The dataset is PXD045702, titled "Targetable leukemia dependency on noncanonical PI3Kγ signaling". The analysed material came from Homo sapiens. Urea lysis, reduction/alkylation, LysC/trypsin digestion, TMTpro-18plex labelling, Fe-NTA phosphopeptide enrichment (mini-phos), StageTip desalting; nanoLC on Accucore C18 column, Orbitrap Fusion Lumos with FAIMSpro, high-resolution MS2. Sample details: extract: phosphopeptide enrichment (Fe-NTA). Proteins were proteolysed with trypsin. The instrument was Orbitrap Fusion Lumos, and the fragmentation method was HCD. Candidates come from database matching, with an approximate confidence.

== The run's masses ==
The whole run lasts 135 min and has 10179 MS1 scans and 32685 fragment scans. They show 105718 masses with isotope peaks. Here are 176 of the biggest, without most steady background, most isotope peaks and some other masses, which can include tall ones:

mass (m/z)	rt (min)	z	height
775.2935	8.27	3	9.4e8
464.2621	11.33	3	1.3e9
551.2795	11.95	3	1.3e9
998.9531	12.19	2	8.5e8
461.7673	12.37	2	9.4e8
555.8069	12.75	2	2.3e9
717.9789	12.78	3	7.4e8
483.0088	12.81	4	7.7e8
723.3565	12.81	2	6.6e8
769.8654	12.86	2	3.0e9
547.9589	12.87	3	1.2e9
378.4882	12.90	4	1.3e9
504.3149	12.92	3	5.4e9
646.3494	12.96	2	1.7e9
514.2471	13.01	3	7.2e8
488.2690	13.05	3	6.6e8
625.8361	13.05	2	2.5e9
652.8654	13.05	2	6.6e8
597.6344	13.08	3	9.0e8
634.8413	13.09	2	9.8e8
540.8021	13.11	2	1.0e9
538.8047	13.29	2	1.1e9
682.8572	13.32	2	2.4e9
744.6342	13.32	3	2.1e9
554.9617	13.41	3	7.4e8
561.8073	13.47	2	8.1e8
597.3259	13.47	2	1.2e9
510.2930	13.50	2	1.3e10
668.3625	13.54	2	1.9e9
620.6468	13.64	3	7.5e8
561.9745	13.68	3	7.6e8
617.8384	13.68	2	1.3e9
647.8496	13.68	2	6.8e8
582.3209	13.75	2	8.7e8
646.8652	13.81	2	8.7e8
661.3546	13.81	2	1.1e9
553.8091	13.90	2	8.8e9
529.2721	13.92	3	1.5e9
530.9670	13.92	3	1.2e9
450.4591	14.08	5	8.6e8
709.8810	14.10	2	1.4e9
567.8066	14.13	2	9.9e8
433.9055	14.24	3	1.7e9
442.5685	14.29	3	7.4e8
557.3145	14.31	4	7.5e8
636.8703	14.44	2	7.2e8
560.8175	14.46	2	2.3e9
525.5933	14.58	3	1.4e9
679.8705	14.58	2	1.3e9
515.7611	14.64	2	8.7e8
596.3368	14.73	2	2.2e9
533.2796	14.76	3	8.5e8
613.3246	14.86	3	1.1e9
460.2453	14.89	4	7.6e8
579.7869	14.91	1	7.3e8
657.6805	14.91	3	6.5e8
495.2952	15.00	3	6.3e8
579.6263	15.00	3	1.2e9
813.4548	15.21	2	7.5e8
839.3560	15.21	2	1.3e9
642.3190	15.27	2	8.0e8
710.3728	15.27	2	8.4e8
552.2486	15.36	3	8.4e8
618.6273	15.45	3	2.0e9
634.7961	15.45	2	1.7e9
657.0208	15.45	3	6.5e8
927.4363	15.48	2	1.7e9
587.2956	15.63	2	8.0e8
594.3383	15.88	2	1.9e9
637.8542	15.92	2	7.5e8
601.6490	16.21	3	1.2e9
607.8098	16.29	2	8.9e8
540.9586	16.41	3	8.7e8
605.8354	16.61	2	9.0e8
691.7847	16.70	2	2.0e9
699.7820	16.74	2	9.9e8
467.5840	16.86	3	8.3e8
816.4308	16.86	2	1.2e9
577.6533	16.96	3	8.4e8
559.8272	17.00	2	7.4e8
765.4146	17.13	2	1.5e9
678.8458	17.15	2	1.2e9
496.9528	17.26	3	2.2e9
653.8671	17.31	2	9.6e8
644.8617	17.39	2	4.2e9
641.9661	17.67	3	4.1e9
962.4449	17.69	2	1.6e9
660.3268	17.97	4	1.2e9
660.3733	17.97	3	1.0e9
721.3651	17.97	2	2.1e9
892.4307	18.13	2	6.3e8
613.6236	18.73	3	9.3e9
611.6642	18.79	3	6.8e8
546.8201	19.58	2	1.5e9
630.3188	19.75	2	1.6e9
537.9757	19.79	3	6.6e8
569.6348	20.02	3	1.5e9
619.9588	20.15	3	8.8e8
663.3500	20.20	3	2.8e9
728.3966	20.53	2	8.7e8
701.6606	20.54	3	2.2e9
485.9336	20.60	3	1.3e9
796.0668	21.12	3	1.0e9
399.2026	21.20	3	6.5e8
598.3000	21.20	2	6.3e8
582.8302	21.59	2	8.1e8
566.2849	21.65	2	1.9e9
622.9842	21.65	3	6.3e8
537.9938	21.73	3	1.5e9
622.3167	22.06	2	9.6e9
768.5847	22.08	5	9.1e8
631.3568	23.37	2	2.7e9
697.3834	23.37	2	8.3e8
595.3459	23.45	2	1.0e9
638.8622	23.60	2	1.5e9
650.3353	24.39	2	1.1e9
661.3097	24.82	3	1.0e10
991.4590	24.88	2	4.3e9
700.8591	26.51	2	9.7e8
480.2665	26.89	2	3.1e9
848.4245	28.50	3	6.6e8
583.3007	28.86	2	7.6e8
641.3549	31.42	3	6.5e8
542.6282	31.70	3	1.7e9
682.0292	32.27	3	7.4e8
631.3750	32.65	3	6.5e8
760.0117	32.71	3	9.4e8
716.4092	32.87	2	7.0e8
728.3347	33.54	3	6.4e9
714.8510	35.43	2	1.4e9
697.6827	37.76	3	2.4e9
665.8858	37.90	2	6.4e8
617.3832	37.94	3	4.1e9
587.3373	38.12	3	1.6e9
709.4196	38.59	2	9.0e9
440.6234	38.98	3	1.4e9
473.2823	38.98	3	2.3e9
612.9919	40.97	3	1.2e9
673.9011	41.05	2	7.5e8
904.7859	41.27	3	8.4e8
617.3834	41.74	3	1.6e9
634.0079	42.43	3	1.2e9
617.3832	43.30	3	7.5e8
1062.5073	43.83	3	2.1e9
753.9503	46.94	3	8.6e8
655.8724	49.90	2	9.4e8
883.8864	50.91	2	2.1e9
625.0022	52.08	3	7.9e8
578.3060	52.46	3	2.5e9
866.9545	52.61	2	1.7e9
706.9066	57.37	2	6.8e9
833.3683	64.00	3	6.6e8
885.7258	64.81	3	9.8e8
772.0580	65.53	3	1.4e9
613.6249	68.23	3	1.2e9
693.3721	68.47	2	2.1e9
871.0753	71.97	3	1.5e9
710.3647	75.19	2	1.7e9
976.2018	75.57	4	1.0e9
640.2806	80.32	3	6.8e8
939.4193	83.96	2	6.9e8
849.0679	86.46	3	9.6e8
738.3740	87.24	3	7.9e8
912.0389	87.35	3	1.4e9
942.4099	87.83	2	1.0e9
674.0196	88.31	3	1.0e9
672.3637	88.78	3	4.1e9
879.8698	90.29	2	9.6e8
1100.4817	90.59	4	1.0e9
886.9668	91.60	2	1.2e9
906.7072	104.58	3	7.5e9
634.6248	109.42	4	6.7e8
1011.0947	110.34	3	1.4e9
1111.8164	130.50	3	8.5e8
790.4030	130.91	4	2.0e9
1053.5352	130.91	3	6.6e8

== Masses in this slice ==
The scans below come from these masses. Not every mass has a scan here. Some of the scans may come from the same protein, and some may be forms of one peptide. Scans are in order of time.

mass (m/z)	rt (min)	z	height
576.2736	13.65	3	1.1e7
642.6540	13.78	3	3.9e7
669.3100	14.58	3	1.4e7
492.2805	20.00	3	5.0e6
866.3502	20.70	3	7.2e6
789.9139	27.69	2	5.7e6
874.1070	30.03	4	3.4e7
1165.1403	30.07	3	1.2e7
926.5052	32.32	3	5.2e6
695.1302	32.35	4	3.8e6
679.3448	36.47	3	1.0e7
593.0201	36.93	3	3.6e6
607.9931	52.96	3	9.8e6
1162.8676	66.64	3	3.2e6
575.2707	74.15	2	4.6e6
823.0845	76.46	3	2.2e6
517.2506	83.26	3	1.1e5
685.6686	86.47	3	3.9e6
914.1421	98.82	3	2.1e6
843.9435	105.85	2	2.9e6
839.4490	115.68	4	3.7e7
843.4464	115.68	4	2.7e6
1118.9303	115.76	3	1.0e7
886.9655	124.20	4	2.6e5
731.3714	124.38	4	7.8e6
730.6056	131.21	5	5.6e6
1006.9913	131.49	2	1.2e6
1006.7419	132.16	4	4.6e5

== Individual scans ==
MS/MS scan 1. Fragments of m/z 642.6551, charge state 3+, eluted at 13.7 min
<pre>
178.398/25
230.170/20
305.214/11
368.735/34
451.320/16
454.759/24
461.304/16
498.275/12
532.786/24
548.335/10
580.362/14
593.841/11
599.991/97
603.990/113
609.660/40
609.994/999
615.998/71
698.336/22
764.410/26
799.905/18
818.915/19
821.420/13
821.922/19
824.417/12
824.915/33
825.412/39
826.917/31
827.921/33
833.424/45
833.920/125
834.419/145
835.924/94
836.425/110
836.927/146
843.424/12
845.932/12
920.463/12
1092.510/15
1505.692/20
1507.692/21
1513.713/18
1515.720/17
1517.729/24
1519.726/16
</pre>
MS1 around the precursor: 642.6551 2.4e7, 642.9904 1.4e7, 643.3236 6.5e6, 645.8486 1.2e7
Fragment matches:
ion	m/z
y1 +K[TMTpro]	451.320
y2 +E	580.362
y3(2+) +R	368.735
y5(2+) +GD	454.759
y6(2+) +S	498.275
b2 +[TMTpro]-GV	461.304
b3 +S	548.335
b5 +SE	764.410
y7-H3PO4(2+)	532.786
b6-H3PO4	833.424
b7-H3PO4	920.463
b9-H3PO4	1092.510
parent-H3PO4(3+)	609.994
tag ion	305.214
Sequence: [TMTpro]-GVSSES[Phospho]SGDREK[TMTpro]
Conf.: fairly high, 95%
From: Splicing factor 3B subunit 2 (SF3B2, Q13435)

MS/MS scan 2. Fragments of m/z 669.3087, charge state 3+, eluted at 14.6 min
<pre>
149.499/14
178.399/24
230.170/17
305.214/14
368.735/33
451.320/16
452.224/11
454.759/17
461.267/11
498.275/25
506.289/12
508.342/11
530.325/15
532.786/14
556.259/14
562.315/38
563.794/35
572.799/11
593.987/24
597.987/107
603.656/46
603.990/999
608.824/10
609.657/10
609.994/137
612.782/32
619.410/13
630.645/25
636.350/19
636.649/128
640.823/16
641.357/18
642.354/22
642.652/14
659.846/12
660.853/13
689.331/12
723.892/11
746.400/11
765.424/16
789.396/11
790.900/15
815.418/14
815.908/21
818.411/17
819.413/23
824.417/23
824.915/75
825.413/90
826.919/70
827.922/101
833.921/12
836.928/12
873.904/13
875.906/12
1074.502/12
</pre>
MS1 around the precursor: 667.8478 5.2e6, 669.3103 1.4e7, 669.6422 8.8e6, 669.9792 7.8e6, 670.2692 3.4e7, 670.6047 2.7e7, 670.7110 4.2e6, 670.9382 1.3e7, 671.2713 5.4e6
Against scan 1, the neutral mass is about 79.96 Da heavier. Recurring here: that scan's y1, y3(2+), y5(2+) and y6(2+).
Fragment matches:
ion	m/z
y1 +K[TMTpro]	451.320
y3(2+) +RE	368.735
y5(2+) +GD	454.759
y6(2+) +S	498.275
y7-H3PO4(2+)	532.786
y9-H3PO4(2+)	640.823
b3-H3PO4	530.325
b5-H3PO4	746.400
parent-H3PO4(3+)	636.649
tag ion	305.214
Sequence: [TMTpro]-GVS[Phospho]SES[Phospho]SGDREK[TMTpro]
Conf.: medium, 75%
Competing matches: [TMTpro]-GVS[Phospho]SESS[Phospho]GDREK[TMTpro], very low, 10%
From: Splicing factor 3B subunit 2 (SF3B2, Q13435)

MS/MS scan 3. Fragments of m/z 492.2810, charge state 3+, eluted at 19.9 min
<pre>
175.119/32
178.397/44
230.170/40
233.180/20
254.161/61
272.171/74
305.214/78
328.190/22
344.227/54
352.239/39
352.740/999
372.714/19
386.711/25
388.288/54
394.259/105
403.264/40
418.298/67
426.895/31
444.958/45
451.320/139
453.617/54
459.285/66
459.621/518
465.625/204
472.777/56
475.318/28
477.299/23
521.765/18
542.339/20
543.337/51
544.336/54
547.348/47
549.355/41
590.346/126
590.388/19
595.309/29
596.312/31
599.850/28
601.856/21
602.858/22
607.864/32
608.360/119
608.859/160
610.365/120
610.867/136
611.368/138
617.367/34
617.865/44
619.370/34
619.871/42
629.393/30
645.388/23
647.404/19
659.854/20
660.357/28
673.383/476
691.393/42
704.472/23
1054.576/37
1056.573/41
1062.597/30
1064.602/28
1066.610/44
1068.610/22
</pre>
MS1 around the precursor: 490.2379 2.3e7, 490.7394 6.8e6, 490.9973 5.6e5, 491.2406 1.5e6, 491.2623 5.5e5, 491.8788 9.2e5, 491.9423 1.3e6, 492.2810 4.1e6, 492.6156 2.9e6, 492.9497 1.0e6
Fragment matches:
ion	m/z
y1 +K[TMTpro]	451.320
y3 +PR	704.472
y3(2+)	352.740
b1 +[TMTpro]-L	418.298
b2 +G	475.318
b3 +D	590.346
y2-NH3	590.388
y3-NH3(2+)	344.227
y4-H3PO4(2+)	394.259
b4-H3PO4	673.383
parent-H3PO4(3+)	459.621
internal PR	254.161
tag ion	305.214
Sequence: [TMTpro]-LGDT[Phospho]PRK[TMTpro]
Conf.: very low, 35%
From: HMG box transcription factor BBX (BBX, Q8WY36), if the peptide is right

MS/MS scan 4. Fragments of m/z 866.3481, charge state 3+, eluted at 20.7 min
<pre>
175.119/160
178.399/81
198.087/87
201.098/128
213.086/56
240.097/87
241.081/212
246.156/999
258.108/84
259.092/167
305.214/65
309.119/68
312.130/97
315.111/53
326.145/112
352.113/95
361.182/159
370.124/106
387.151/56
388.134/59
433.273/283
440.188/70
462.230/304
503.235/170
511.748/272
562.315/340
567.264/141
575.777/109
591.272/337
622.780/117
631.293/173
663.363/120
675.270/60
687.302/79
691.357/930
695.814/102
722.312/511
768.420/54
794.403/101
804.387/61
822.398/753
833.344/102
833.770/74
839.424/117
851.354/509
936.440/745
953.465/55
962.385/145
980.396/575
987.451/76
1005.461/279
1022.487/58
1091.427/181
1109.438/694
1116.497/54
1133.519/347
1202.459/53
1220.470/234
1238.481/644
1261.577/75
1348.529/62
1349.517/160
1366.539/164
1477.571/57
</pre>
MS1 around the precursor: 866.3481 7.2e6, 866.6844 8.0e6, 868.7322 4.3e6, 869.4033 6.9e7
Fragment matches:
ion	m/z
y1 +R	175.119
y2 +A	246.156
y3 +D	361.182
y4 +T	462.230
y5 +E	591.272
y6 +M	722.312
y7 +E	851.354
y8 +E	980.396
y9 +E	1109.438
y10 +E	1238.481
y11 +Q	1366.539
b1 +[TMTpro]-Q	433.273
b2 +E	562.315
b3 +E	691.357
b4 +M	822.398
b5 +N	936.440
y7-H2O	833.344
y8-H2O	962.385
y9-H2O	1091.427
y10-H2O	1220.470
y11-H2O	1348.529
y11-NH3	1349.517
y12-NH3	1477.571
b4-H2O	804.387
b6-H3PO4	1005.461
b7-H3PO4	1133.519
b8-H3PO4	1261.577
a3	663.363
a4	794.403
internal QE-H2O	240.097
internal EE-H2O	241.081
internal QE	258.108
internal EE	259.092
internal EEE-H2O	370.124
internal QEE	387.151
internal EEE	388.134
tag ion	305.214
Sequence: [TMTpro]-QEEMNS[Phospho]QQEEEEMETDAR
Conf.: high, 99%
From: Splicing factor 3B subunit 2 (SF3B2, Q13435)

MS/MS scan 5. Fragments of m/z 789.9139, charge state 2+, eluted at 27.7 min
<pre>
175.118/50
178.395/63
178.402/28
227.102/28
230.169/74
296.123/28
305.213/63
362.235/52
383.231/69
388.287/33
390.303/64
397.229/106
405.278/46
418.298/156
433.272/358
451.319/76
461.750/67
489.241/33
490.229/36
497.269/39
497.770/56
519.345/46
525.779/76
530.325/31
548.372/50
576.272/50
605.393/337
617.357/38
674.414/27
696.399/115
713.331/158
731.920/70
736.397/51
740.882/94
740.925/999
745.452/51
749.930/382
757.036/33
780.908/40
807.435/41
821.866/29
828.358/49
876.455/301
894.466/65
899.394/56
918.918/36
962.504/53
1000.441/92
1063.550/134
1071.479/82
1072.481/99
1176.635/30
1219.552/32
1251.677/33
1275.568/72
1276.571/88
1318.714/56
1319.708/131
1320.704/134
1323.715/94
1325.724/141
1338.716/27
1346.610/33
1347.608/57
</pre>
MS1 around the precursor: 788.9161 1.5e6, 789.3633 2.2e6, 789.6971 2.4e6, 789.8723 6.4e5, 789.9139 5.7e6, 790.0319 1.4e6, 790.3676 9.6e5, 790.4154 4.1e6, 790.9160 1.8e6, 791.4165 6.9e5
Fragment matches:
ion	m/z
y1 +K[TMTpro]	451.319
y3 +PG	605.393
b1 +[TMTpro]-I	418.298
b2 +T	519.345
b4 +GC[Carbamidomethyl]	736.397
b5 +A	807.435
b7 +S[Phospho]P	1071.479
y4-H3PO4	674.414
y5-H3PO4	745.452
y7-H3PO4	962.504
y8-H3PO4	1063.550
b6-H3PO4	876.455
a1	390.303
a3	548.372
parent-H3PO4(2+)	740.925
parent-H2O(2+)	780.908
tag ion	305.213
b7+i	1072.481
Sequence: [TMTpro]-ITGC[Carbamidomethyl]AS[Phospho]PGK[TMTpro]
Conf.: high, 99%
From: T-complex protein 1 subunit delta (CCT4, P50991)

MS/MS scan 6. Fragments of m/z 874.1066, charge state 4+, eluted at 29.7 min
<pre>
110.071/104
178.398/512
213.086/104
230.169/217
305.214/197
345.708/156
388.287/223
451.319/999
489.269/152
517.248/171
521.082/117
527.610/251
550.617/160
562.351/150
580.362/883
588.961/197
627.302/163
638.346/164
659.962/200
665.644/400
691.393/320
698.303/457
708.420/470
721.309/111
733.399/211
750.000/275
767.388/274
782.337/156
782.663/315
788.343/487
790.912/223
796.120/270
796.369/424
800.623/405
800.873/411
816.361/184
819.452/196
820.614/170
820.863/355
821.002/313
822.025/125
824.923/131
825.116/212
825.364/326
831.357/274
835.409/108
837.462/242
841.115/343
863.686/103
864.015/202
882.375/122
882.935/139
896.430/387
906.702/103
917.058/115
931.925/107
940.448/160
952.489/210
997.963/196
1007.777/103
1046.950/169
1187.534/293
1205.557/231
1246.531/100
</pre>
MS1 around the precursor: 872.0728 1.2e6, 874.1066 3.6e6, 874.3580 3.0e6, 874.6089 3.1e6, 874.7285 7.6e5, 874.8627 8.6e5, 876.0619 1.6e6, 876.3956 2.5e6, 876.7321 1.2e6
Fragment matches:
ion	m/z
y1 +K[TMTpro]	451.319
y2 +E	580.362
y3 +Q	708.420
y4 +E	837.462
y5 +D	952.489
b3 +[TMTpro]-GFE	638.346
b4 +E	767.388
b5 +E	896.430
b6(2+) +H	517.248
b7(2+) +K[TMTpro]	733.399
b7(3+)	489.269
b8(2+) +D	790.912
b8(3+)	527.610
b10(2+) +S[Phospho]D	931.925
b11(3+) +D	659.962
b12(2+) +D	1046.950
b12(3+)	698.303
y2-H2O	562.351
y3-NH3	691.393
y3-H2O(2+)	345.708
y4-H2O	819.452
b10-H3PO4(2+)	882.935
b11-H3PO4(2+)	940.448
b12-H3PO4(2+)	997.963
H immonium	110.071
tag ion	305.214
Sequence: [TMTpro]-GFEEEHK[TMTpro]DS[Phospho]DDDS[Phospho]S[Phospho]DDEQEK[TMTpro]
Conf.: high, 98%
From: Splicing factor 3B subunit 2 (SF3B2, Q13435)

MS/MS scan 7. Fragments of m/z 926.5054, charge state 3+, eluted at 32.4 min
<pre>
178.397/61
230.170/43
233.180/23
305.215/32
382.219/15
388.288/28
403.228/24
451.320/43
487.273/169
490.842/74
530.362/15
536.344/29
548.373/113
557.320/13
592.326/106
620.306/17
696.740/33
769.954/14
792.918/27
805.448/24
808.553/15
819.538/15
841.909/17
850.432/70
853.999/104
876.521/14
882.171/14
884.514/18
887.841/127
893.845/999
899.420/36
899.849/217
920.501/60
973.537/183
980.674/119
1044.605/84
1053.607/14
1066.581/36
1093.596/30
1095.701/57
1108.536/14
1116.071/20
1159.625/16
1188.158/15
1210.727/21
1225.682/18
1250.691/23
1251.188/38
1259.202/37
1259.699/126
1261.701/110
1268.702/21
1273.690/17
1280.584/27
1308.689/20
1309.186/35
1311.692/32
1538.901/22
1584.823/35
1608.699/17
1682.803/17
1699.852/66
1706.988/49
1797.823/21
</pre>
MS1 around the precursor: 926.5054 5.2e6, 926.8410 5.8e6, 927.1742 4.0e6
Fragment matches:
ion	m/z
y1 +K[TMTpro]	451.320
y2 +P	548.373
y3 +K[TMTpro]	980.674
y3(2+)	490.842
y4 +D	1095.701
y5 +D	1210.727
y9	1538.901
y9(2+)	769.954
y11 +PA	1706.988
y11(2+)	853.999
y15(2+)	1093.596
b3 +[TMTpro]-TAD	592.326
b5 +GR	805.448
b5(2+)	403.228
b9(2+)	620.306
b14	1682.803
b14(2+)	841.909
b15 +D	1797.823
b15(2+)	899.420
y2-H2O	530.362
y15-H3PO4(2+)	1044.605
b7-H3PO4	973.537
b7-H3PO4(2+)	487.273
b14-H3PO4	1584.823
b14-H3PO4(2+)	792.918
b15-H3PO4	1699.852
b15-H3PO4(2+)	850.432
b16-H3PO4(2+)	1066.581
parent-H3PO4(3+)	893.845
parent-H2O(3+)	920.501
tag ion	305.215
Sequence: [TMTpro]-TADGRVS[Phospho]PAGGTLDDK[TMTpro]PK[TMTpro]
Conf.: high, 99%
From: HMG box transcription factor BBX (BBX, Q8WY36)

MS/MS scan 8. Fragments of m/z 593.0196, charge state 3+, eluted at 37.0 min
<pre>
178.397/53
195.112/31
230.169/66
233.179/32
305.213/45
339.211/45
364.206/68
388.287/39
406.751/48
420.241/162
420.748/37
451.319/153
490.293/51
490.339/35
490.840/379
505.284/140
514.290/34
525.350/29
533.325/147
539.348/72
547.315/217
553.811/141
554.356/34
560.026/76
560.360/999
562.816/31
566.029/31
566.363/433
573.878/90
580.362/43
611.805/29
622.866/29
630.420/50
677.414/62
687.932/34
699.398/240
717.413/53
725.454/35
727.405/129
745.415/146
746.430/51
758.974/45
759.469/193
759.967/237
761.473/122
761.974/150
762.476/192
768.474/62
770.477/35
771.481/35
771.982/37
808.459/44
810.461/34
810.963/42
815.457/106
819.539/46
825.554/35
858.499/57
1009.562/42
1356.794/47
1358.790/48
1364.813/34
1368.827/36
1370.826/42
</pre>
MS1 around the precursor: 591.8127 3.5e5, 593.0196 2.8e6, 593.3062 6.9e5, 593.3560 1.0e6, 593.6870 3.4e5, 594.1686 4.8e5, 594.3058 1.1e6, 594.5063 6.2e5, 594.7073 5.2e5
Fragment matches:
ion	m/z
y1 +K[TMTpro]	451.319
y3(2+) +PK[TMTpro]	490.840
y5(2+) +PS[Phospho]	622.866
b1 +[TMTpro]-D	420.241
b2 +L	533.325
y4-H3PO4(2+)	525.350
y5-H3PO4(2+)	573.878
y6-H3PO4(2+)	630.420
b4-H3PO4	699.398
parent-H3PO4(3+)	560.360
tag ion	305.213
Sequence: [TMTpro]-DLPS[Phospho]PK[TMTpro]K[TMTpro]
Conf.: medium, 80%
From: HMG box transcription factor BBX (BBX, Q8WY36), if the peptide is right

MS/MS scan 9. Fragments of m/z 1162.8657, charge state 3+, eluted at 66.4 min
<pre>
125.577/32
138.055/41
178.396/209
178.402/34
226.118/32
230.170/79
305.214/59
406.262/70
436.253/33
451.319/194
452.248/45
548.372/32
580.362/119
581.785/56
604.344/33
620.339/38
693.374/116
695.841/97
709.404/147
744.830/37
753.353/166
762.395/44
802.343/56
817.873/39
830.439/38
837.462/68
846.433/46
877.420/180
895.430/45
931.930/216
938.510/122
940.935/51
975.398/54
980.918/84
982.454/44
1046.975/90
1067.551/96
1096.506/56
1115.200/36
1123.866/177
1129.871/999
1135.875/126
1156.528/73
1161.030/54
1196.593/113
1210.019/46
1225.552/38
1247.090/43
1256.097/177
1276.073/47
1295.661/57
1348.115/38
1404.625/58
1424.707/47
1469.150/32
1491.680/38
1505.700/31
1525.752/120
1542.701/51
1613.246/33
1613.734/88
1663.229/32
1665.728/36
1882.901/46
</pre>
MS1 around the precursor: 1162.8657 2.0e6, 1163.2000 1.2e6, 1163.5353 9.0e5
Fragment matches: no assignments
Sequence: not identified

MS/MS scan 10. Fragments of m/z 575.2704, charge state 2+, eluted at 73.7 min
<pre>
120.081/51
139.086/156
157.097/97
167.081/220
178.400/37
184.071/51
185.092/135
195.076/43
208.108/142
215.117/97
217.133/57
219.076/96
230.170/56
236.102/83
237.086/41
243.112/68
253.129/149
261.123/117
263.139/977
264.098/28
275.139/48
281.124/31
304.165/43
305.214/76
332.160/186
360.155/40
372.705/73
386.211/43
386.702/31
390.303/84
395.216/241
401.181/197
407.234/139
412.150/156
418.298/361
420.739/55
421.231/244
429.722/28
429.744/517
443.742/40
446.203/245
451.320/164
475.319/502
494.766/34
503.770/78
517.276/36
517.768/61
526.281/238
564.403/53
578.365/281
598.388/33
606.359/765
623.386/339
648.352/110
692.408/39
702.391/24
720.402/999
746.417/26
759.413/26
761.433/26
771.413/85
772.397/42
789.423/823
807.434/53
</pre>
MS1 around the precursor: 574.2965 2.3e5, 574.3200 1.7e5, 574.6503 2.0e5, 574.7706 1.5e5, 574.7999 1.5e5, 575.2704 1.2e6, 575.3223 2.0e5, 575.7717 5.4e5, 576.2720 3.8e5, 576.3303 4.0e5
Fragment matches:
ion	m/z
y2 +PF	263.139
b1 +[TMTpro]-L	418.298
b2 +G	475.319
b3 +M	606.359
b4 +N	720.402
y3-H3PO4	332.160
y4-H3PO4	446.203
b4-H2O	702.391
b5-H3PO4	789.423
a1	390.303
a3	578.365
a4	692.408
parent-H3PO4(2+)	526.281
F immonium	120.081
tag ion	305.214
Sequence: [TMTpro]-LGMNS[Phospho]PF
Conf.: high, 98%
From: Transmembrane protein 94 (TMEM94, Q12767)

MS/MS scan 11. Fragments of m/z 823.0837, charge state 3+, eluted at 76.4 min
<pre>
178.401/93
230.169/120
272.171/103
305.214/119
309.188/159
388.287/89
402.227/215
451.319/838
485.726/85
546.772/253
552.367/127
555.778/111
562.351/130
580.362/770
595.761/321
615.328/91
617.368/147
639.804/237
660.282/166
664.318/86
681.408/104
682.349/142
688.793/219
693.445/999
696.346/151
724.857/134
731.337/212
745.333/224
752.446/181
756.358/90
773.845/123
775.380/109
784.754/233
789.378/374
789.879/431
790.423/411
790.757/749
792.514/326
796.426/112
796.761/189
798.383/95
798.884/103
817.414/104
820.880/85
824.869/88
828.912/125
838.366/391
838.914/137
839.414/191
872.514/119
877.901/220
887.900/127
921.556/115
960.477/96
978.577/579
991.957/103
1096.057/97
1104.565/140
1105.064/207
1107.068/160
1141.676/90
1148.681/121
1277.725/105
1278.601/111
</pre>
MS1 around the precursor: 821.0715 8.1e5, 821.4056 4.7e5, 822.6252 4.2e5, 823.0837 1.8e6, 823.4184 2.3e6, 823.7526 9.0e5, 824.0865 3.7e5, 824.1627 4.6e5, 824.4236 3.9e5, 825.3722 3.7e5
Fragment matches:
ion	m/z
y1 +K[TMTpro]	451.319
y2 +E	580.362
y3 +L	693.445
y4 +V	792.514
y5 +E	921.556
y6 +G	978.577
y8 +GI	1148.681
y9 +E	1277.725
b7(2+)	595.761
b8(2+) +E	660.282
b9(2+) +G	688.793
b10(2+) +I	745.333
b11(2+) +G	773.845
b12(2+) +E	838.366
b13(2+) +V	887.900
y2-H2O	562.351
b3-H3PO4	617.368
b3-H3PO4(2+)	309.188
b4-H3PO4(2+)	402.227
b5-H2O(2+)	485.726
b7-H3PO4(2+)	546.772
b9-H3PO4	1278.601
b9-H3PO4(2+)	639.804
b10-H3PO4(2+)	696.346
b11-H3PO4(2+)	724.857
b12-H3PO4(2+)	789.378
b13-H3PO4(2+)	838.914
parent-H3PO4(3+)	790.423
parent-NH3(3+)	817.414
tag ion	305.214
b12-H3PO4(2+)+i	789.879
parent-H3PO4(3+)+i	790.757
b13-H3PO4(2+)+i	839.414
Sequence: [TMTpro]-RSS[Phospho]WSSDEGIGEVLEK[TMTpro]
Conf.: medium, 65%
Competing matches: [TMTpro]-RS[Phospho]SWSSDEGIGEVLEK[TMTpro], very low, 35%
From: Transmembrane protein 94 (TMEM94, Q12767)

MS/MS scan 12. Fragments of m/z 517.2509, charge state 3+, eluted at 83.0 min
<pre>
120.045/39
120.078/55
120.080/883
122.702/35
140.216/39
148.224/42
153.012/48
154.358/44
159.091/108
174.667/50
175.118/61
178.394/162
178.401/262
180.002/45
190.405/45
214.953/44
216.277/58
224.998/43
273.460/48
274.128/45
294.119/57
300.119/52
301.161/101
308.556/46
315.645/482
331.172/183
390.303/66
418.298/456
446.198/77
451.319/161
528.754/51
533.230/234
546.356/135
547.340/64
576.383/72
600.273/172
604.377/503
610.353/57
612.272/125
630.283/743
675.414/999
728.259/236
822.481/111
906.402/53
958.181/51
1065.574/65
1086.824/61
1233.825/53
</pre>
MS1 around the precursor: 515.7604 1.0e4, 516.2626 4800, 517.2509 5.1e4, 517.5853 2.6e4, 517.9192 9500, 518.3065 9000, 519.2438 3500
Fragment matches:
ion	m/z
y1 +R	175.118
y6	728.259
b1 +[TMTpro]-L	418.298
b2 +W	604.377
b3 +A	675.414
b4 +F	822.481
y3-H3PO4	331.172
y4-H3PO4	446.198
y5-H3PO4	533.230
y6-H3PO4	630.283
y6-H3PO4(2+)	315.645
a1	390.303
a2	576.383
internal PSD	300.119
F immonium	120.080
W immonium	159.091
Sequence: [TMTpro]-LWAFPSDSS[Phospho]R
Conf.: low, 50%
Competing matches: [TMTpro]-LWAFPSDS[Phospho]SR, low, 50%
From: HMG box transcription factor BBX (BBX, Q8WY36)

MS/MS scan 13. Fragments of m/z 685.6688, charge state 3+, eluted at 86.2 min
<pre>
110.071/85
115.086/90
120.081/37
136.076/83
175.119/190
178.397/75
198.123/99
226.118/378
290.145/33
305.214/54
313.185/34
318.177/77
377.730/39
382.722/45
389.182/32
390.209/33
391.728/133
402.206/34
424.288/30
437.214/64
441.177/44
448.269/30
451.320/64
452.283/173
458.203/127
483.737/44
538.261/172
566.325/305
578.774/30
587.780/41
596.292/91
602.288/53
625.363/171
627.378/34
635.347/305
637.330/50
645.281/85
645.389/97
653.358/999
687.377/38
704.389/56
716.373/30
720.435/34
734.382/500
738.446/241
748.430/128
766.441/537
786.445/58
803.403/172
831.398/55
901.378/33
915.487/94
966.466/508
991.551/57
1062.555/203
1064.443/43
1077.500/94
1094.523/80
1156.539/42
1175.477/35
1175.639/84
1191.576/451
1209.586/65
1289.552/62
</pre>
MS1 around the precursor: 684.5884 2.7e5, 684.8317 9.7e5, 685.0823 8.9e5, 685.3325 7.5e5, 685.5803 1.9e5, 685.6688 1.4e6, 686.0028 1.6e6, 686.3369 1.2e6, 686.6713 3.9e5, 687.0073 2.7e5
Fragment matches:
ion	m/z
y1 +R	175.119
y2 +D	290.145
y3 +F	437.214
y4 +T	538.261
y5 +V	637.330
y6 +P	734.382
y7 +S[Phospho]	901.378
y8 +Y	1064.443
y10 +PQ	1289.552
y10(2+)	645.281
b1 +[TMTpro]-F	452.283
b2 +N	566.325
b3 +S	653.358
b4 +L	766.441
b6 +PQ	991.551
y6-H2O	716.373
y7-H3PO4	803.403
y7-H3PO4(2+)	402.206
y8-H3PO4	966.466
y8-H3PO4(2+)	483.737
y9-H3PO4	1094.523
y9-NH3	1175.477
y10-H3PO4	1191.576
y10-H3PO4(2+)	596.292
b3-H2O	635.347
b4-H2O	748.430
a1	424.288
a3	625.363
a4	738.446
internal PQ-CO	198.123
internal PQ	226.118
internal PQY	389.182
F immonium	120.081
Y immonium	136.076
tag ion	305.214
Sequence: [TMTpro]-FNSLPQYS[Phospho]PVTFDR
Conf.: high, 99%
From: HMG box transcription factor BBX (BBX, Q8WY36)

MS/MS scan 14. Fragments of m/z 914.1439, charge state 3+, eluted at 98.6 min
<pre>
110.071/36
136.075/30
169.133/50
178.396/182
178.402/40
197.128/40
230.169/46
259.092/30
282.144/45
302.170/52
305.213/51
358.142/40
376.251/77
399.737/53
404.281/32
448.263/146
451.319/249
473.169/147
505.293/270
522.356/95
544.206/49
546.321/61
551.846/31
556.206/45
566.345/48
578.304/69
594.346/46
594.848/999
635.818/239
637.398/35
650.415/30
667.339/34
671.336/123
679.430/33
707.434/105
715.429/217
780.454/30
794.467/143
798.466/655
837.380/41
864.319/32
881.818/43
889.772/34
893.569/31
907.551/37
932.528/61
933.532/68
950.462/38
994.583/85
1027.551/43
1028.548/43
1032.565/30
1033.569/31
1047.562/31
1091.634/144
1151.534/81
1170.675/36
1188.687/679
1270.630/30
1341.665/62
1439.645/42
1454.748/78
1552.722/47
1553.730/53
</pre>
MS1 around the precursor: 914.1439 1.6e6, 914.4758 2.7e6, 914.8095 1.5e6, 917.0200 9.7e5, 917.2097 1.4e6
Fragment matches:
ion	m/z
y1 +K[TMTpro]	451.319
y2 +A	522.356
y3 +Q	650.415
y4 +G	707.434
y5 +S	794.467
y6 +L	907.551
y7 +S	994.583
y8 +P	1091.634
y8(2+)	546.321
y9 +P	1188.687
y9(2+)	594.848
b1 +[TMTpro]-A	376.251
b2 +E	505.293
b4 +PL	715.429
b10	1439.645
b11 +L	1552.722
y9-H2O	1170.675
b5-H3PO4	798.466
b9-H3PO4	1270.630
b10-H3PO4	1341.665
b11-H3PO4	1454.748
internal PPS	282.144
internal PME	358.142
internal PMED	473.169
internal PMEDA	544.206
tag ion	305.213
b11+i	1553.730
Sequence: [TMTpro]-AEPLT[Phospho]PMEDALPPSLSGQAK[TMTpro]
Conf.: high, 99%
From: HMG box transcription factor BBX (BBX, Q8WY36)

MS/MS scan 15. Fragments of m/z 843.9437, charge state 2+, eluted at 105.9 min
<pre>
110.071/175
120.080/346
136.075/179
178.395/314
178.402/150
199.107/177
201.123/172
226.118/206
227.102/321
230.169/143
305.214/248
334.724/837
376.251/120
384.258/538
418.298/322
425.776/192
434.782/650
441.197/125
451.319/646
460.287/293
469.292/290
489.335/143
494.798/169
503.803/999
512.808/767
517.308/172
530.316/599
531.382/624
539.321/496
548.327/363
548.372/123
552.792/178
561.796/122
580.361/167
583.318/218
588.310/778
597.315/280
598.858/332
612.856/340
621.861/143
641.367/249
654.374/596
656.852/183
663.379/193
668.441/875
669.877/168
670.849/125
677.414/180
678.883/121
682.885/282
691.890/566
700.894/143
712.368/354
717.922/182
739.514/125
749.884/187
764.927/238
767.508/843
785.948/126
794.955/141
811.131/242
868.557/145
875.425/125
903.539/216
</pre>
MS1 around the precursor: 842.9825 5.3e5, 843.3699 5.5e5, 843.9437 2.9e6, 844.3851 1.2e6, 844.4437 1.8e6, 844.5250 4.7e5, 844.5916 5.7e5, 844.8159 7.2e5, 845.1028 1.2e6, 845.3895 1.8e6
Fragment matches:
ion	m/z
b1 +[TMTpro]-L	418.298
b2 +I	531.382
b3 +H	668.441
b4 +V	767.508
b5 +T	868.557
b7(2+) +S[Phospho]S	561.796
b8(2+) +A	597.315
b9(2+) +F	670.849
b11(2+) +TG	749.884
b6-H3PO4(2+)	469.292
b7-H3PO4(2+)	512.808
b7-H2O(2+)	552.792
b8-H3PO4(2+)	548.327
b8-H2O(2+)	588.310
b9-H3PO4(2+)	621.861
b10-H2O(2+)	712.368
b11-H3PO4(2+)	700.894
a4	739.514
parent-H3PO4(2+)	794.955
H immonium	110.071
F immonium	120.080
tag ion	305.214
Sequence: [TMTpro]-LIHVTS[Phospho]SAFTGLG
Conf.: medium, 70%
Competing matches: [TMTpro]-LIHVTSS[Phospho]AFTGLG, very low, 25%
From: Unconventional myosin-XIX (MYO19, Q96H55)

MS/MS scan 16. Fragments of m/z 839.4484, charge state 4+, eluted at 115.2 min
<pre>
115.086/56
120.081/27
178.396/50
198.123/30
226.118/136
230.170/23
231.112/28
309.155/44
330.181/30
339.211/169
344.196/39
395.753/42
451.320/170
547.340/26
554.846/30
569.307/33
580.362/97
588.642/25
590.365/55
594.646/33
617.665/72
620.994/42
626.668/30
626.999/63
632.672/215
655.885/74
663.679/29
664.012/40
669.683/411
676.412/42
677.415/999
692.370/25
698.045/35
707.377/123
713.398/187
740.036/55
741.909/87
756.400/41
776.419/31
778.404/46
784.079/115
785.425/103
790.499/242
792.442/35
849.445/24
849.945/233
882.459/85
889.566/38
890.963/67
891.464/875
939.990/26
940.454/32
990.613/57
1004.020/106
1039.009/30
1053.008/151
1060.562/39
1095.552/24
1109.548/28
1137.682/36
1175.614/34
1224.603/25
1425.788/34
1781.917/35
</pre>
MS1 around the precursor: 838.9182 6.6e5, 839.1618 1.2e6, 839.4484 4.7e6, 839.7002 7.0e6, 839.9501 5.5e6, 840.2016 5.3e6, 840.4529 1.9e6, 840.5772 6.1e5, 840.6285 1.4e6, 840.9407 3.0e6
Fragment matches:
ion	m/z
y1 +K[TMTpro]	451.320
y2 +E	580.362
y3 +P	677.415
y3(2+)	339.211
y4 +L	790.499
y4(2+)	395.753
y5 +V	889.566
y6 +T	990.613
y7 +F	1137.682
b4(2+)	554.846
b5(2+) +A	590.365
b6(2+) +M	655.885
b7 +D	1425.788
b7(2+)	713.398
b8(2+) +G	741.909
b9(2+) +S	785.425
b10(2+) +E	849.945
b11(2+) +T[Phospho]	940.454
b13(2+) +PQ	1053.008
b14(2+) +L	1109.548
b9-H2O(2+)	776.419
b11-H3PO4	1781.917
b11-H3PO4(2+)	891.464
b12-H3PO4(2+)	939.990
b13-H3PO4(2+)	1004.020
b14-H3PO4(2+)	1060.562
b16-H2O(2+)	1224.603
internal PQ-CO	198.123
internal PQ	226.118
F immonium	120.081
Sequence: [TMTpro]-K[TMTpro]IEEAMDGSET[Phospho]PQLFTVLPEK[TMTpro]
Conf.: fairly high, 95%
From: Splicing factor 3B subunit 2 (SF3B2, Q13435)

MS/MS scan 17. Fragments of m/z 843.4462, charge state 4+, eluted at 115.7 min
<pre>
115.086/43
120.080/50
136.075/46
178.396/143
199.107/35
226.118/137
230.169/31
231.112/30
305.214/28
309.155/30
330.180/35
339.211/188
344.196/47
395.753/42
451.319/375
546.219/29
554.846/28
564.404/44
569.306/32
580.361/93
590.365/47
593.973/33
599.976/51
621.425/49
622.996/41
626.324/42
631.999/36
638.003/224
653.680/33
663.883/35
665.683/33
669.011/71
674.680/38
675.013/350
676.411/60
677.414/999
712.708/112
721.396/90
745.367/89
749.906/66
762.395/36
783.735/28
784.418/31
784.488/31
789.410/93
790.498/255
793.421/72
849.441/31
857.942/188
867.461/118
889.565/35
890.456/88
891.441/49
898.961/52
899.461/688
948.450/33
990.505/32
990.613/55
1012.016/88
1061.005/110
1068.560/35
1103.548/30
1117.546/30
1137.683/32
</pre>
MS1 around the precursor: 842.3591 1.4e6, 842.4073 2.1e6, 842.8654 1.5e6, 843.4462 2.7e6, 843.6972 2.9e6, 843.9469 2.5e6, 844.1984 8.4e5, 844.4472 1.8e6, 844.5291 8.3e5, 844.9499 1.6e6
Relative to scan 16, the neutral mass is about 15.99 Da heavier. The peaks in common include scan 16's y2, y3, y3(2+), y4, y4(2+), y5, y6 and y7. Shifted by that mass, divided by the ion's charge: that scan's b6(2+) to 663.883, b7(2+) to 721.396, b8(2+) to 749.906, b9(2+) to 793.421, b10(2+) to 857.942.
Fragment matches:
ion	m/z
y1 +K[TMTpro]	451.319
y2 +E	580.361
y3 +P	677.414
y3(2+)	339.211
y4 +L	790.498
y4(2+)	395.753
y5 +V	889.565
y6 +T	990.613
y7 +F	1137.683
b4(2+)	554.846
b5(2+) +A	590.365
b6(2+) +M[Oxidation]	663.883
b7(2+) +D	721.396
b8(2+) +G	749.906
b9(2+) +S	793.421
b10(2+) +E	857.942
b11(2+) +T[Phospho]	948.450
b13(2+) +PQ	1061.005
b14(2+) +L	1117.546
b9-H2O(2+)	784.418
b11-H3PO4(2+)	899.461
b13-H3PO4(2+)	1012.016
b14-H3PO4(2+)	1068.560
internal PQ	226.118
F immonium	120.080
tag ion	305.214
Sequence: [TMTpro]-K[TMTpro]IEEAM[Oxidation]DGSET[Phospho]PQLFTVLPEK[TMTpro]
Conf.: high, 98%
From: Splicing factor 3B subunit 2 (SF3B2, Q13435)

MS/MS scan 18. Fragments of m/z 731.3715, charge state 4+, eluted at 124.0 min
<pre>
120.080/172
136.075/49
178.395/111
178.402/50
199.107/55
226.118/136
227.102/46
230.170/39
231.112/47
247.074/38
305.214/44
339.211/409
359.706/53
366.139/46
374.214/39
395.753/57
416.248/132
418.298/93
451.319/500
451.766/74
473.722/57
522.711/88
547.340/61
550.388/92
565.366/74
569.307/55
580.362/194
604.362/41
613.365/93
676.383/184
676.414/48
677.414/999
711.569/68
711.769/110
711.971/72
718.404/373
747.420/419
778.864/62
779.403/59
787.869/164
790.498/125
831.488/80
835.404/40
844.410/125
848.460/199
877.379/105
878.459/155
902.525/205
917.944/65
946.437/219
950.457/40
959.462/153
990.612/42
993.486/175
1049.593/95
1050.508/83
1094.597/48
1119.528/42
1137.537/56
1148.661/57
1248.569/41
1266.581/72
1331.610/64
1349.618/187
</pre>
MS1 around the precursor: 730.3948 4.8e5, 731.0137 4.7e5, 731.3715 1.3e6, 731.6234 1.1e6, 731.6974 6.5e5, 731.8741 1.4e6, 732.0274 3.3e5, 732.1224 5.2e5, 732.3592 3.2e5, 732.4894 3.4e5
Relative to scan 16, the neutral mass is about 432.31 Da lighter. Recurring here: scan 16's y1, y2, y3, y3(2+), y4, y4(2+) and y6. Moved by the same mass: that scan's b7 to 993.486 (b6 here).
Fragment matches:
ion	m/z
y1 +K[TMTpro]	451.319
y2 +E	580.362
y3 +P	677.414
y3(2+)	339.211
y4 +L	790.498
y4(2+)	395.753
y6 +TV	990.612
b1 +[TMTpro]-I	418.298
b2 +E	547.340
b3 +E	676.383
b4 +A	747.420
b5 +M	878.459
b6 +D	993.486
b7 +G	1050.508
b8 +S	1137.537
b9 +E	1266.581
b8-H2O	1119.528
b9-H2O	1248.569
b10-H3PO4	1349.618
internal PE-CO	199.107
internal PQ	226.118
internal PE	227.102
internal MD	247.074
F immonium	120.080
tag ion	305.214
Sequence: [TMTpro]-IEEAMDGSET[Phospho]PQLFTVLPEK[TMTpro]
Conf.: fairly high, 95%
From: Splicing factor 3B subunit 2 (SF3B2, Q13435)

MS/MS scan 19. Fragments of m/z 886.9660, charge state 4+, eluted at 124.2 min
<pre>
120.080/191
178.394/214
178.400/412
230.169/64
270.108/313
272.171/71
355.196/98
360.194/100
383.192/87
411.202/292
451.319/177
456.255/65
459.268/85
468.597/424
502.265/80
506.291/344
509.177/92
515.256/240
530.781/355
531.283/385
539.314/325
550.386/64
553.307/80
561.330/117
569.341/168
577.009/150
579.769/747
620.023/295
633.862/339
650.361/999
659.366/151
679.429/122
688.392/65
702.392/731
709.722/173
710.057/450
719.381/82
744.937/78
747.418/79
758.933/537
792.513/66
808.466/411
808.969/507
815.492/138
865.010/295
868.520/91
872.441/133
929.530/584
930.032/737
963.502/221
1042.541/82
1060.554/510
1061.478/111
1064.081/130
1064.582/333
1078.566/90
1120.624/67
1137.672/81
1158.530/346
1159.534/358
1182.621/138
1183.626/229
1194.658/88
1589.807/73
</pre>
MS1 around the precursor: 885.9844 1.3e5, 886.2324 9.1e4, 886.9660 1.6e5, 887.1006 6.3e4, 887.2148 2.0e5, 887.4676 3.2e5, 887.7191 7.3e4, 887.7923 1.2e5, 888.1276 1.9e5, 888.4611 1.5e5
Fragment matches:
ion	m/z
y2 +PR	272.171
y4 +PS	456.255
y5 +P	553.307
y6 +P	650.361
y9 +PFS[Phospho]	1061.478
y10 +P	1158.530
y10(2+)	579.769
b5	1137.672
b5(2+)	569.341
b6(2+) +E	633.862
b7(2+) +H	702.392
b7(3+)	468.597
b8(2+) +I	758.933
b8(3+)	506.291
b9(2+) +V	808.466
b9(3+)	539.314
b10(2+) +L	865.010
b10(3+)	577.009
b11(2+) +E	929.530
b11(3+)	620.023
b14(2+) +PGD	1064.081
b14(3+)	709.722
b15(2+) +L	1120.624
b15(3+)	747.418
y7-H3PO4	719.381
y7-H3PO4(2+)	360.194
y9-H3PO4	963.502
y10-H3PO4	1060.554
y10-H3PO4(2+)	530.781
y15-H3PO4	1589.807
internal PGD	270.108
internal PGDL	383.192
internal PPFS[Phospho]	509.177
F immonium	120.080
y10-H3PO4(2+)+i	531.283
b9(2+)+i	808.969
b11(2+)+i	930.032
y10+i	1159.534
Sequence: [TMTpro]-GIK[TMTpro]DDEHIVLEPGDLFPPFS[Phospho]PPPSPR
Conf.: high, 99%
From: Transmembrane protein 94 (TMEM94, Q12767)

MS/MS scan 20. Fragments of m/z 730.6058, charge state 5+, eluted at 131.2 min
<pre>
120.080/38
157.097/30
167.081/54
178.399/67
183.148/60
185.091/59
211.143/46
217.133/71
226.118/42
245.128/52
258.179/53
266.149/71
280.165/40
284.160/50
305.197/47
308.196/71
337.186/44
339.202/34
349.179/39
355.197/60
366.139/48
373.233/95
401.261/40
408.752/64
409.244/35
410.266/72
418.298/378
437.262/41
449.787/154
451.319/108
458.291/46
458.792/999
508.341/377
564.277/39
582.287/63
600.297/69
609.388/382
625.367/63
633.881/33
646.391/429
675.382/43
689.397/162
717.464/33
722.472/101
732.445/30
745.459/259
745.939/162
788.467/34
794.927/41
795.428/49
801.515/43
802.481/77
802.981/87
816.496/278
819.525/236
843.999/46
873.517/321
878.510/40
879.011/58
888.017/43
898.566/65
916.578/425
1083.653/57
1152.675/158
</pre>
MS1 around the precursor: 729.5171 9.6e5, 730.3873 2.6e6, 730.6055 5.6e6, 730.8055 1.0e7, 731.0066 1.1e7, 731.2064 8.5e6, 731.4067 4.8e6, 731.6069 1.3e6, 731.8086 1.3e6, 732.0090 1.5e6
Fragment matches:
ion	m/z
y1 +K[TMTpro]	451.319
y2 +G	508.341
y3 +T	609.388
y3(2+)	305.197
y4 +L	722.472
y5 +P	819.525
y5(2+)	410.266
y6 +P	916.578
y6(2+)	458.792
b1 +[TMTpro]-L	418.298
b3 +PM	646.391
b4 +V	745.459
b5 +A	816.496
b6 +G	873.517
b8 +PL	1083.653
y5-H2O	801.515
y5-H2O(2+)	401.261
y6-H2O	898.566
y6-H2O(2+)	449.787
b9-H3PO4	1152.675
a4	717.464
internal SP-CO	157.097
internal SP-H2O	167.081
internal PL-CO	183.148
internal SP	185.091
internal PL	211.143
internal PF-CO	217.133
internal PQ	226.118
internal PF	245.128
internal APP	266.149
internal PSV	284.160
internal PPL	308.196
internal PQL	339.202
internal PSVA	355.197
internal PPLT	409.244
F immonium	120.080
Sequence: [TMTpro]-LPMVAGPLS[Phospho]PQLLTSPFPSVASSAPPLTGK[TMTpro]
Conf.: fairly high, 90%
From: POZ-, AT hook-, and zinc finger-containing protein 1 (PATZ1, Q9HBE1)

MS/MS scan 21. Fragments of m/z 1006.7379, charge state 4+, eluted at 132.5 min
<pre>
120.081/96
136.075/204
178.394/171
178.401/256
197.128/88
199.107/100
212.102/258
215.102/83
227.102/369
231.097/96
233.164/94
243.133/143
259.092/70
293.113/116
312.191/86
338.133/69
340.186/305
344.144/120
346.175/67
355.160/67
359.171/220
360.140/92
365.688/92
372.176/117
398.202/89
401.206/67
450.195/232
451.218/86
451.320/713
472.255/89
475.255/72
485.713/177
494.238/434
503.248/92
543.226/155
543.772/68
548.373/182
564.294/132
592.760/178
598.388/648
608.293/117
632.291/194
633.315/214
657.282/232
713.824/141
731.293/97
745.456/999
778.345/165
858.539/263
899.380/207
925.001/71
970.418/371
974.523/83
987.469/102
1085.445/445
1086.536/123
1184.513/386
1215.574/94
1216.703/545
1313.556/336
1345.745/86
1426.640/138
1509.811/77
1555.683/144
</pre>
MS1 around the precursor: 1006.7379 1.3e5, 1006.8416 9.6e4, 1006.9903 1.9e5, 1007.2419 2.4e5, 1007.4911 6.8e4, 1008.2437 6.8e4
Fragment matches:
ion	m/z
y1 +K[TMTpro]	451.320
y2 +F	598.388
y3 +F	745.456
y4 +I	858.539
y7 +PNF	1216.703
y8 +E	1345.745
b3 +[TMTpro]-GSD	564.294
b4 +S[Phospho]	731.293
b6 +PA	899.380
b7 +A	970.418
b8 +D	1085.445
b9 +V	1184.513
b10 +E	1313.556
b11 +I	1426.640
b12 +E	1555.683
b4-H3PO4	633.315
b8-H3PO4	987.469
b9-H3PO4	1086.536
b10-H3PO4	1215.574
internal EP-CO	199.107
internal PN	212.102
internal DV	215.102
internal EP	227.102
internal TE	231.097
internal EI	243.133
internal EE	259.092
internal EY	293.113
internal PEI	340.186
internal DVE	344.144
internal PAAD	355.160
internal PNF	359.171
internal TEE	360.140
internal EIE	372.176
internal PNFI	472.255
internal PEIY	503.248
internal PEIYE	632.291
F immonium	120.081
Y immonium	136.075
Sequence: [TMTpro]-GSDS[Phospho]PAADVEIEYVTEEPEIYEPNFIFFK[TMTpro]
Conf.: high, 98%
From: Splicing factor 3B subunit 2 (SF3B2, Q13435)

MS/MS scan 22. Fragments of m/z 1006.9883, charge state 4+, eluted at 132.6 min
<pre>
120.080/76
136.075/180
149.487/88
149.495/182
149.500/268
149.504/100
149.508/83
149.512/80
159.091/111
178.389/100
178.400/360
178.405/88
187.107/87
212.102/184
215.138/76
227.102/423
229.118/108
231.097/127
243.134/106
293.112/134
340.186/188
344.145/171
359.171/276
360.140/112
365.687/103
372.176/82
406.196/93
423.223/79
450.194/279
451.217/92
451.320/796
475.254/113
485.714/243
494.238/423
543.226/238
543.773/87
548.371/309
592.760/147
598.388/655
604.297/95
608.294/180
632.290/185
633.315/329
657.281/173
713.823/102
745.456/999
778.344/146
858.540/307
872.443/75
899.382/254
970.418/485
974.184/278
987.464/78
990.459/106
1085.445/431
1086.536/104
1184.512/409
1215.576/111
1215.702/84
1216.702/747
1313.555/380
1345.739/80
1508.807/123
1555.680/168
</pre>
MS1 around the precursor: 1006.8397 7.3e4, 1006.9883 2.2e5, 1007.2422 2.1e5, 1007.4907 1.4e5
Fragment matches:
ion	m/z
y1 +K[TMTpro]	451.320
y2 +F	598.388
y3 +F	745.456
y4 +I	858.540
y7 +PNF	1216.702
y8 +E	1345.739
y9 +Y	1508.807
b6	899.382
b7 +A	970.418
b8 +D	1085.445
b9 +V	1184.512
b10 +E	1313.555
b12 +IE	1555.680
b4-H3PO4	633.315
b7-H3PO4	872.443
b8-H3PO4	987.464
b9-H3PO4	1086.536
b10-H3PO4	1215.576
internal PN	212.102
internal EI-CO	215.138
internal EP	227.102
internal VE	229.118
internal TE	231.097
internal EI	243.134
internal EY	293.112
internal PEI	340.186
internal DVE	344.145
internal PNF	359.171
internal TEE	360.140
internal EIE	372.176
internal IEY	406.196
internal PEIYE	632.290
F immonium	120.080
Y immonium	136.075
Sequence: [TMTpro]-GSDS[Phospho]PAADVEIEYVTEEPEIYEPNFIFFK[TMTpro] isolated at M+1
Conf.: fairly high, 85%
Competing matches: [TMTpro]-GS[Phospho]DSPAADVEIEYVTEEPEIYEPNFIFFK[TMTpro] isolated at M+1, very low, 10%
From: Splicing factor 3B subunit 2 (SF3B2, Q13435)

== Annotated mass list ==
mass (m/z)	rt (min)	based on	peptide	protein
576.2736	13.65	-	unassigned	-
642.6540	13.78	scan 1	[TMTpro]-GVSSES[Phospho]SGDREK[TMTpro]	SF3B2
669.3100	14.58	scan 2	[TMTpro]-GVS[Phospho]SES[Phospho]SGDREK[TMTpro] (site uncertain)	SF3B2
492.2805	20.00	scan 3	[TMTpro]-LGDT[Phospho]PRK[TMTpro] (only a guess)	BBX, if the peptide is right
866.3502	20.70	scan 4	[TMTpro]-QEEMNS[Phospho]QQEEEEMETDAR	SF3B2
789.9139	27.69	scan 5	[TMTpro]-ITGC[Carbamidomethyl]AS[Phospho]PGK[TMTpro]	CCT4
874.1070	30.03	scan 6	[TMTpro]-GFEEEHK[TMTpro]DS[Phospho]DDDS[Phospho]S[Phospho]DDEQEK[TMTpro]	SF3B2
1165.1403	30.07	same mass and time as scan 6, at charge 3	[TMTpro]-GFEEEHK[TMTpro]DS[Phospho]DDDS[Phospho]S[Phospho]DDEQEK[TMTpro]	SF3B2
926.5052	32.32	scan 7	[TMTpro]-TADGRVS[Phospho]PAGGTLDDK[TMTpro]PK[TMTpro]	BBX
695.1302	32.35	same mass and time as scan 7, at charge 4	[TMTpro]-TADGRVS[Phospho]PAGGTLDDK[TMTpro]PK[TMTpro]	BBX
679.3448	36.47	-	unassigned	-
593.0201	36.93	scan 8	[TMTpro]-DLPS[Phospho]PK[TMTpro]K[TMTpro] (uncertain)	BBX, if the peptide is right
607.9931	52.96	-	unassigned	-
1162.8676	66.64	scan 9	unassigned	-
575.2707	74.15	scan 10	[TMTpro]-LGMNS[Phospho]PF	TMEM94
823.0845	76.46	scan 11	[TMTpro]-RSS[Phospho]WSSDEGIGEVLEK[TMTpro] (site uncertain)	TMEM94
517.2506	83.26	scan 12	[TMTpro]-LWAFPSDSS[Phospho]R (site uncertain)	BBX
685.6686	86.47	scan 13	[TMTpro]-FNSLPQYS[Phospho]PVTFDR	BBX
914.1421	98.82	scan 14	[TMTpro]-AEPLT[Phospho]PMEDALPPSLSGQAK[TMTpro]	BBX
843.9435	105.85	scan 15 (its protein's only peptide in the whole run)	[TMTpro]-LIHVTS[Phospho]SAFTGLG (site uncertain)	MYO19 (rests on one peptide)
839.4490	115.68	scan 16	[TMTpro]-K[TMTpro]IEEAMDGSET[Phospho]PQLFTVLPEK[TMTpro]	SF3B2
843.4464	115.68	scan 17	[TMTpro]-K[TMTpro]IEEAM[Oxidation]DGSET[Phospho]PQLFTVLPEK[TMTpro]	SF3B2
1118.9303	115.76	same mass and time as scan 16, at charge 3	[TMTpro]-K[TMTpro]IEEAMDGSET[Phospho]PQLFTVLPEK[TMTpro]	SF3B2
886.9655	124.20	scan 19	[TMTpro]-GIK[TMTpro]DDEHIVLEPGDLFPPFS[Phospho]PPPSPR	TMEM94
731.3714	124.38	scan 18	[TMTpro]-IEEAMDGSET[Phospho]PQLFTVLPEK[TMTpro]	SF3B2
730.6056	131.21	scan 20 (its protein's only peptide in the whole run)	[TMTpro]-LPMVAGPLS[Phospho]PQLLTSPFPSVASSAPPLTGK[TMTpro]	PATZ1 (rests on one peptide)
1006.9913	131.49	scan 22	[TMTpro]-GSDS[Phospho]PAADVEIEYVTEEPEIYEPNFIFFK[TMTpro] isolated at M+1 (site uncertain)	SF3B2
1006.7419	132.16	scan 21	[TMTpro]-GSDS[Phospho]PAADVEIEYVTEEPEIYEPNFIFFK[TMTpro]	SF3B2

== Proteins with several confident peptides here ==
- Scans 1, 2, 4, 6, 16, 17, 18, 21 and 22: 6 peptides of Splicing factor 3B subunit 2 (SF3B2, Q13435). These scans cover residues 284-301, 341-352, 359-387, 423-442 and 770-790 of its 895 residues.
- Scans 7, 12, 13 and 14: 4 peptides of HMG box transcription factor BBX (BBX, Q8WY36). These scans cover residues 170-179, 574-593, 697-710 and 838-855 of its 941 residues. Scans 3 and 8 may belong here too.
- Scans 10, 11 and 19: 3 peptides of Transmembrane protein 94 (TMEM94, Q12767). These scans cover residues 202-227, 796-811 and 1350-1356 of its 1356 residues.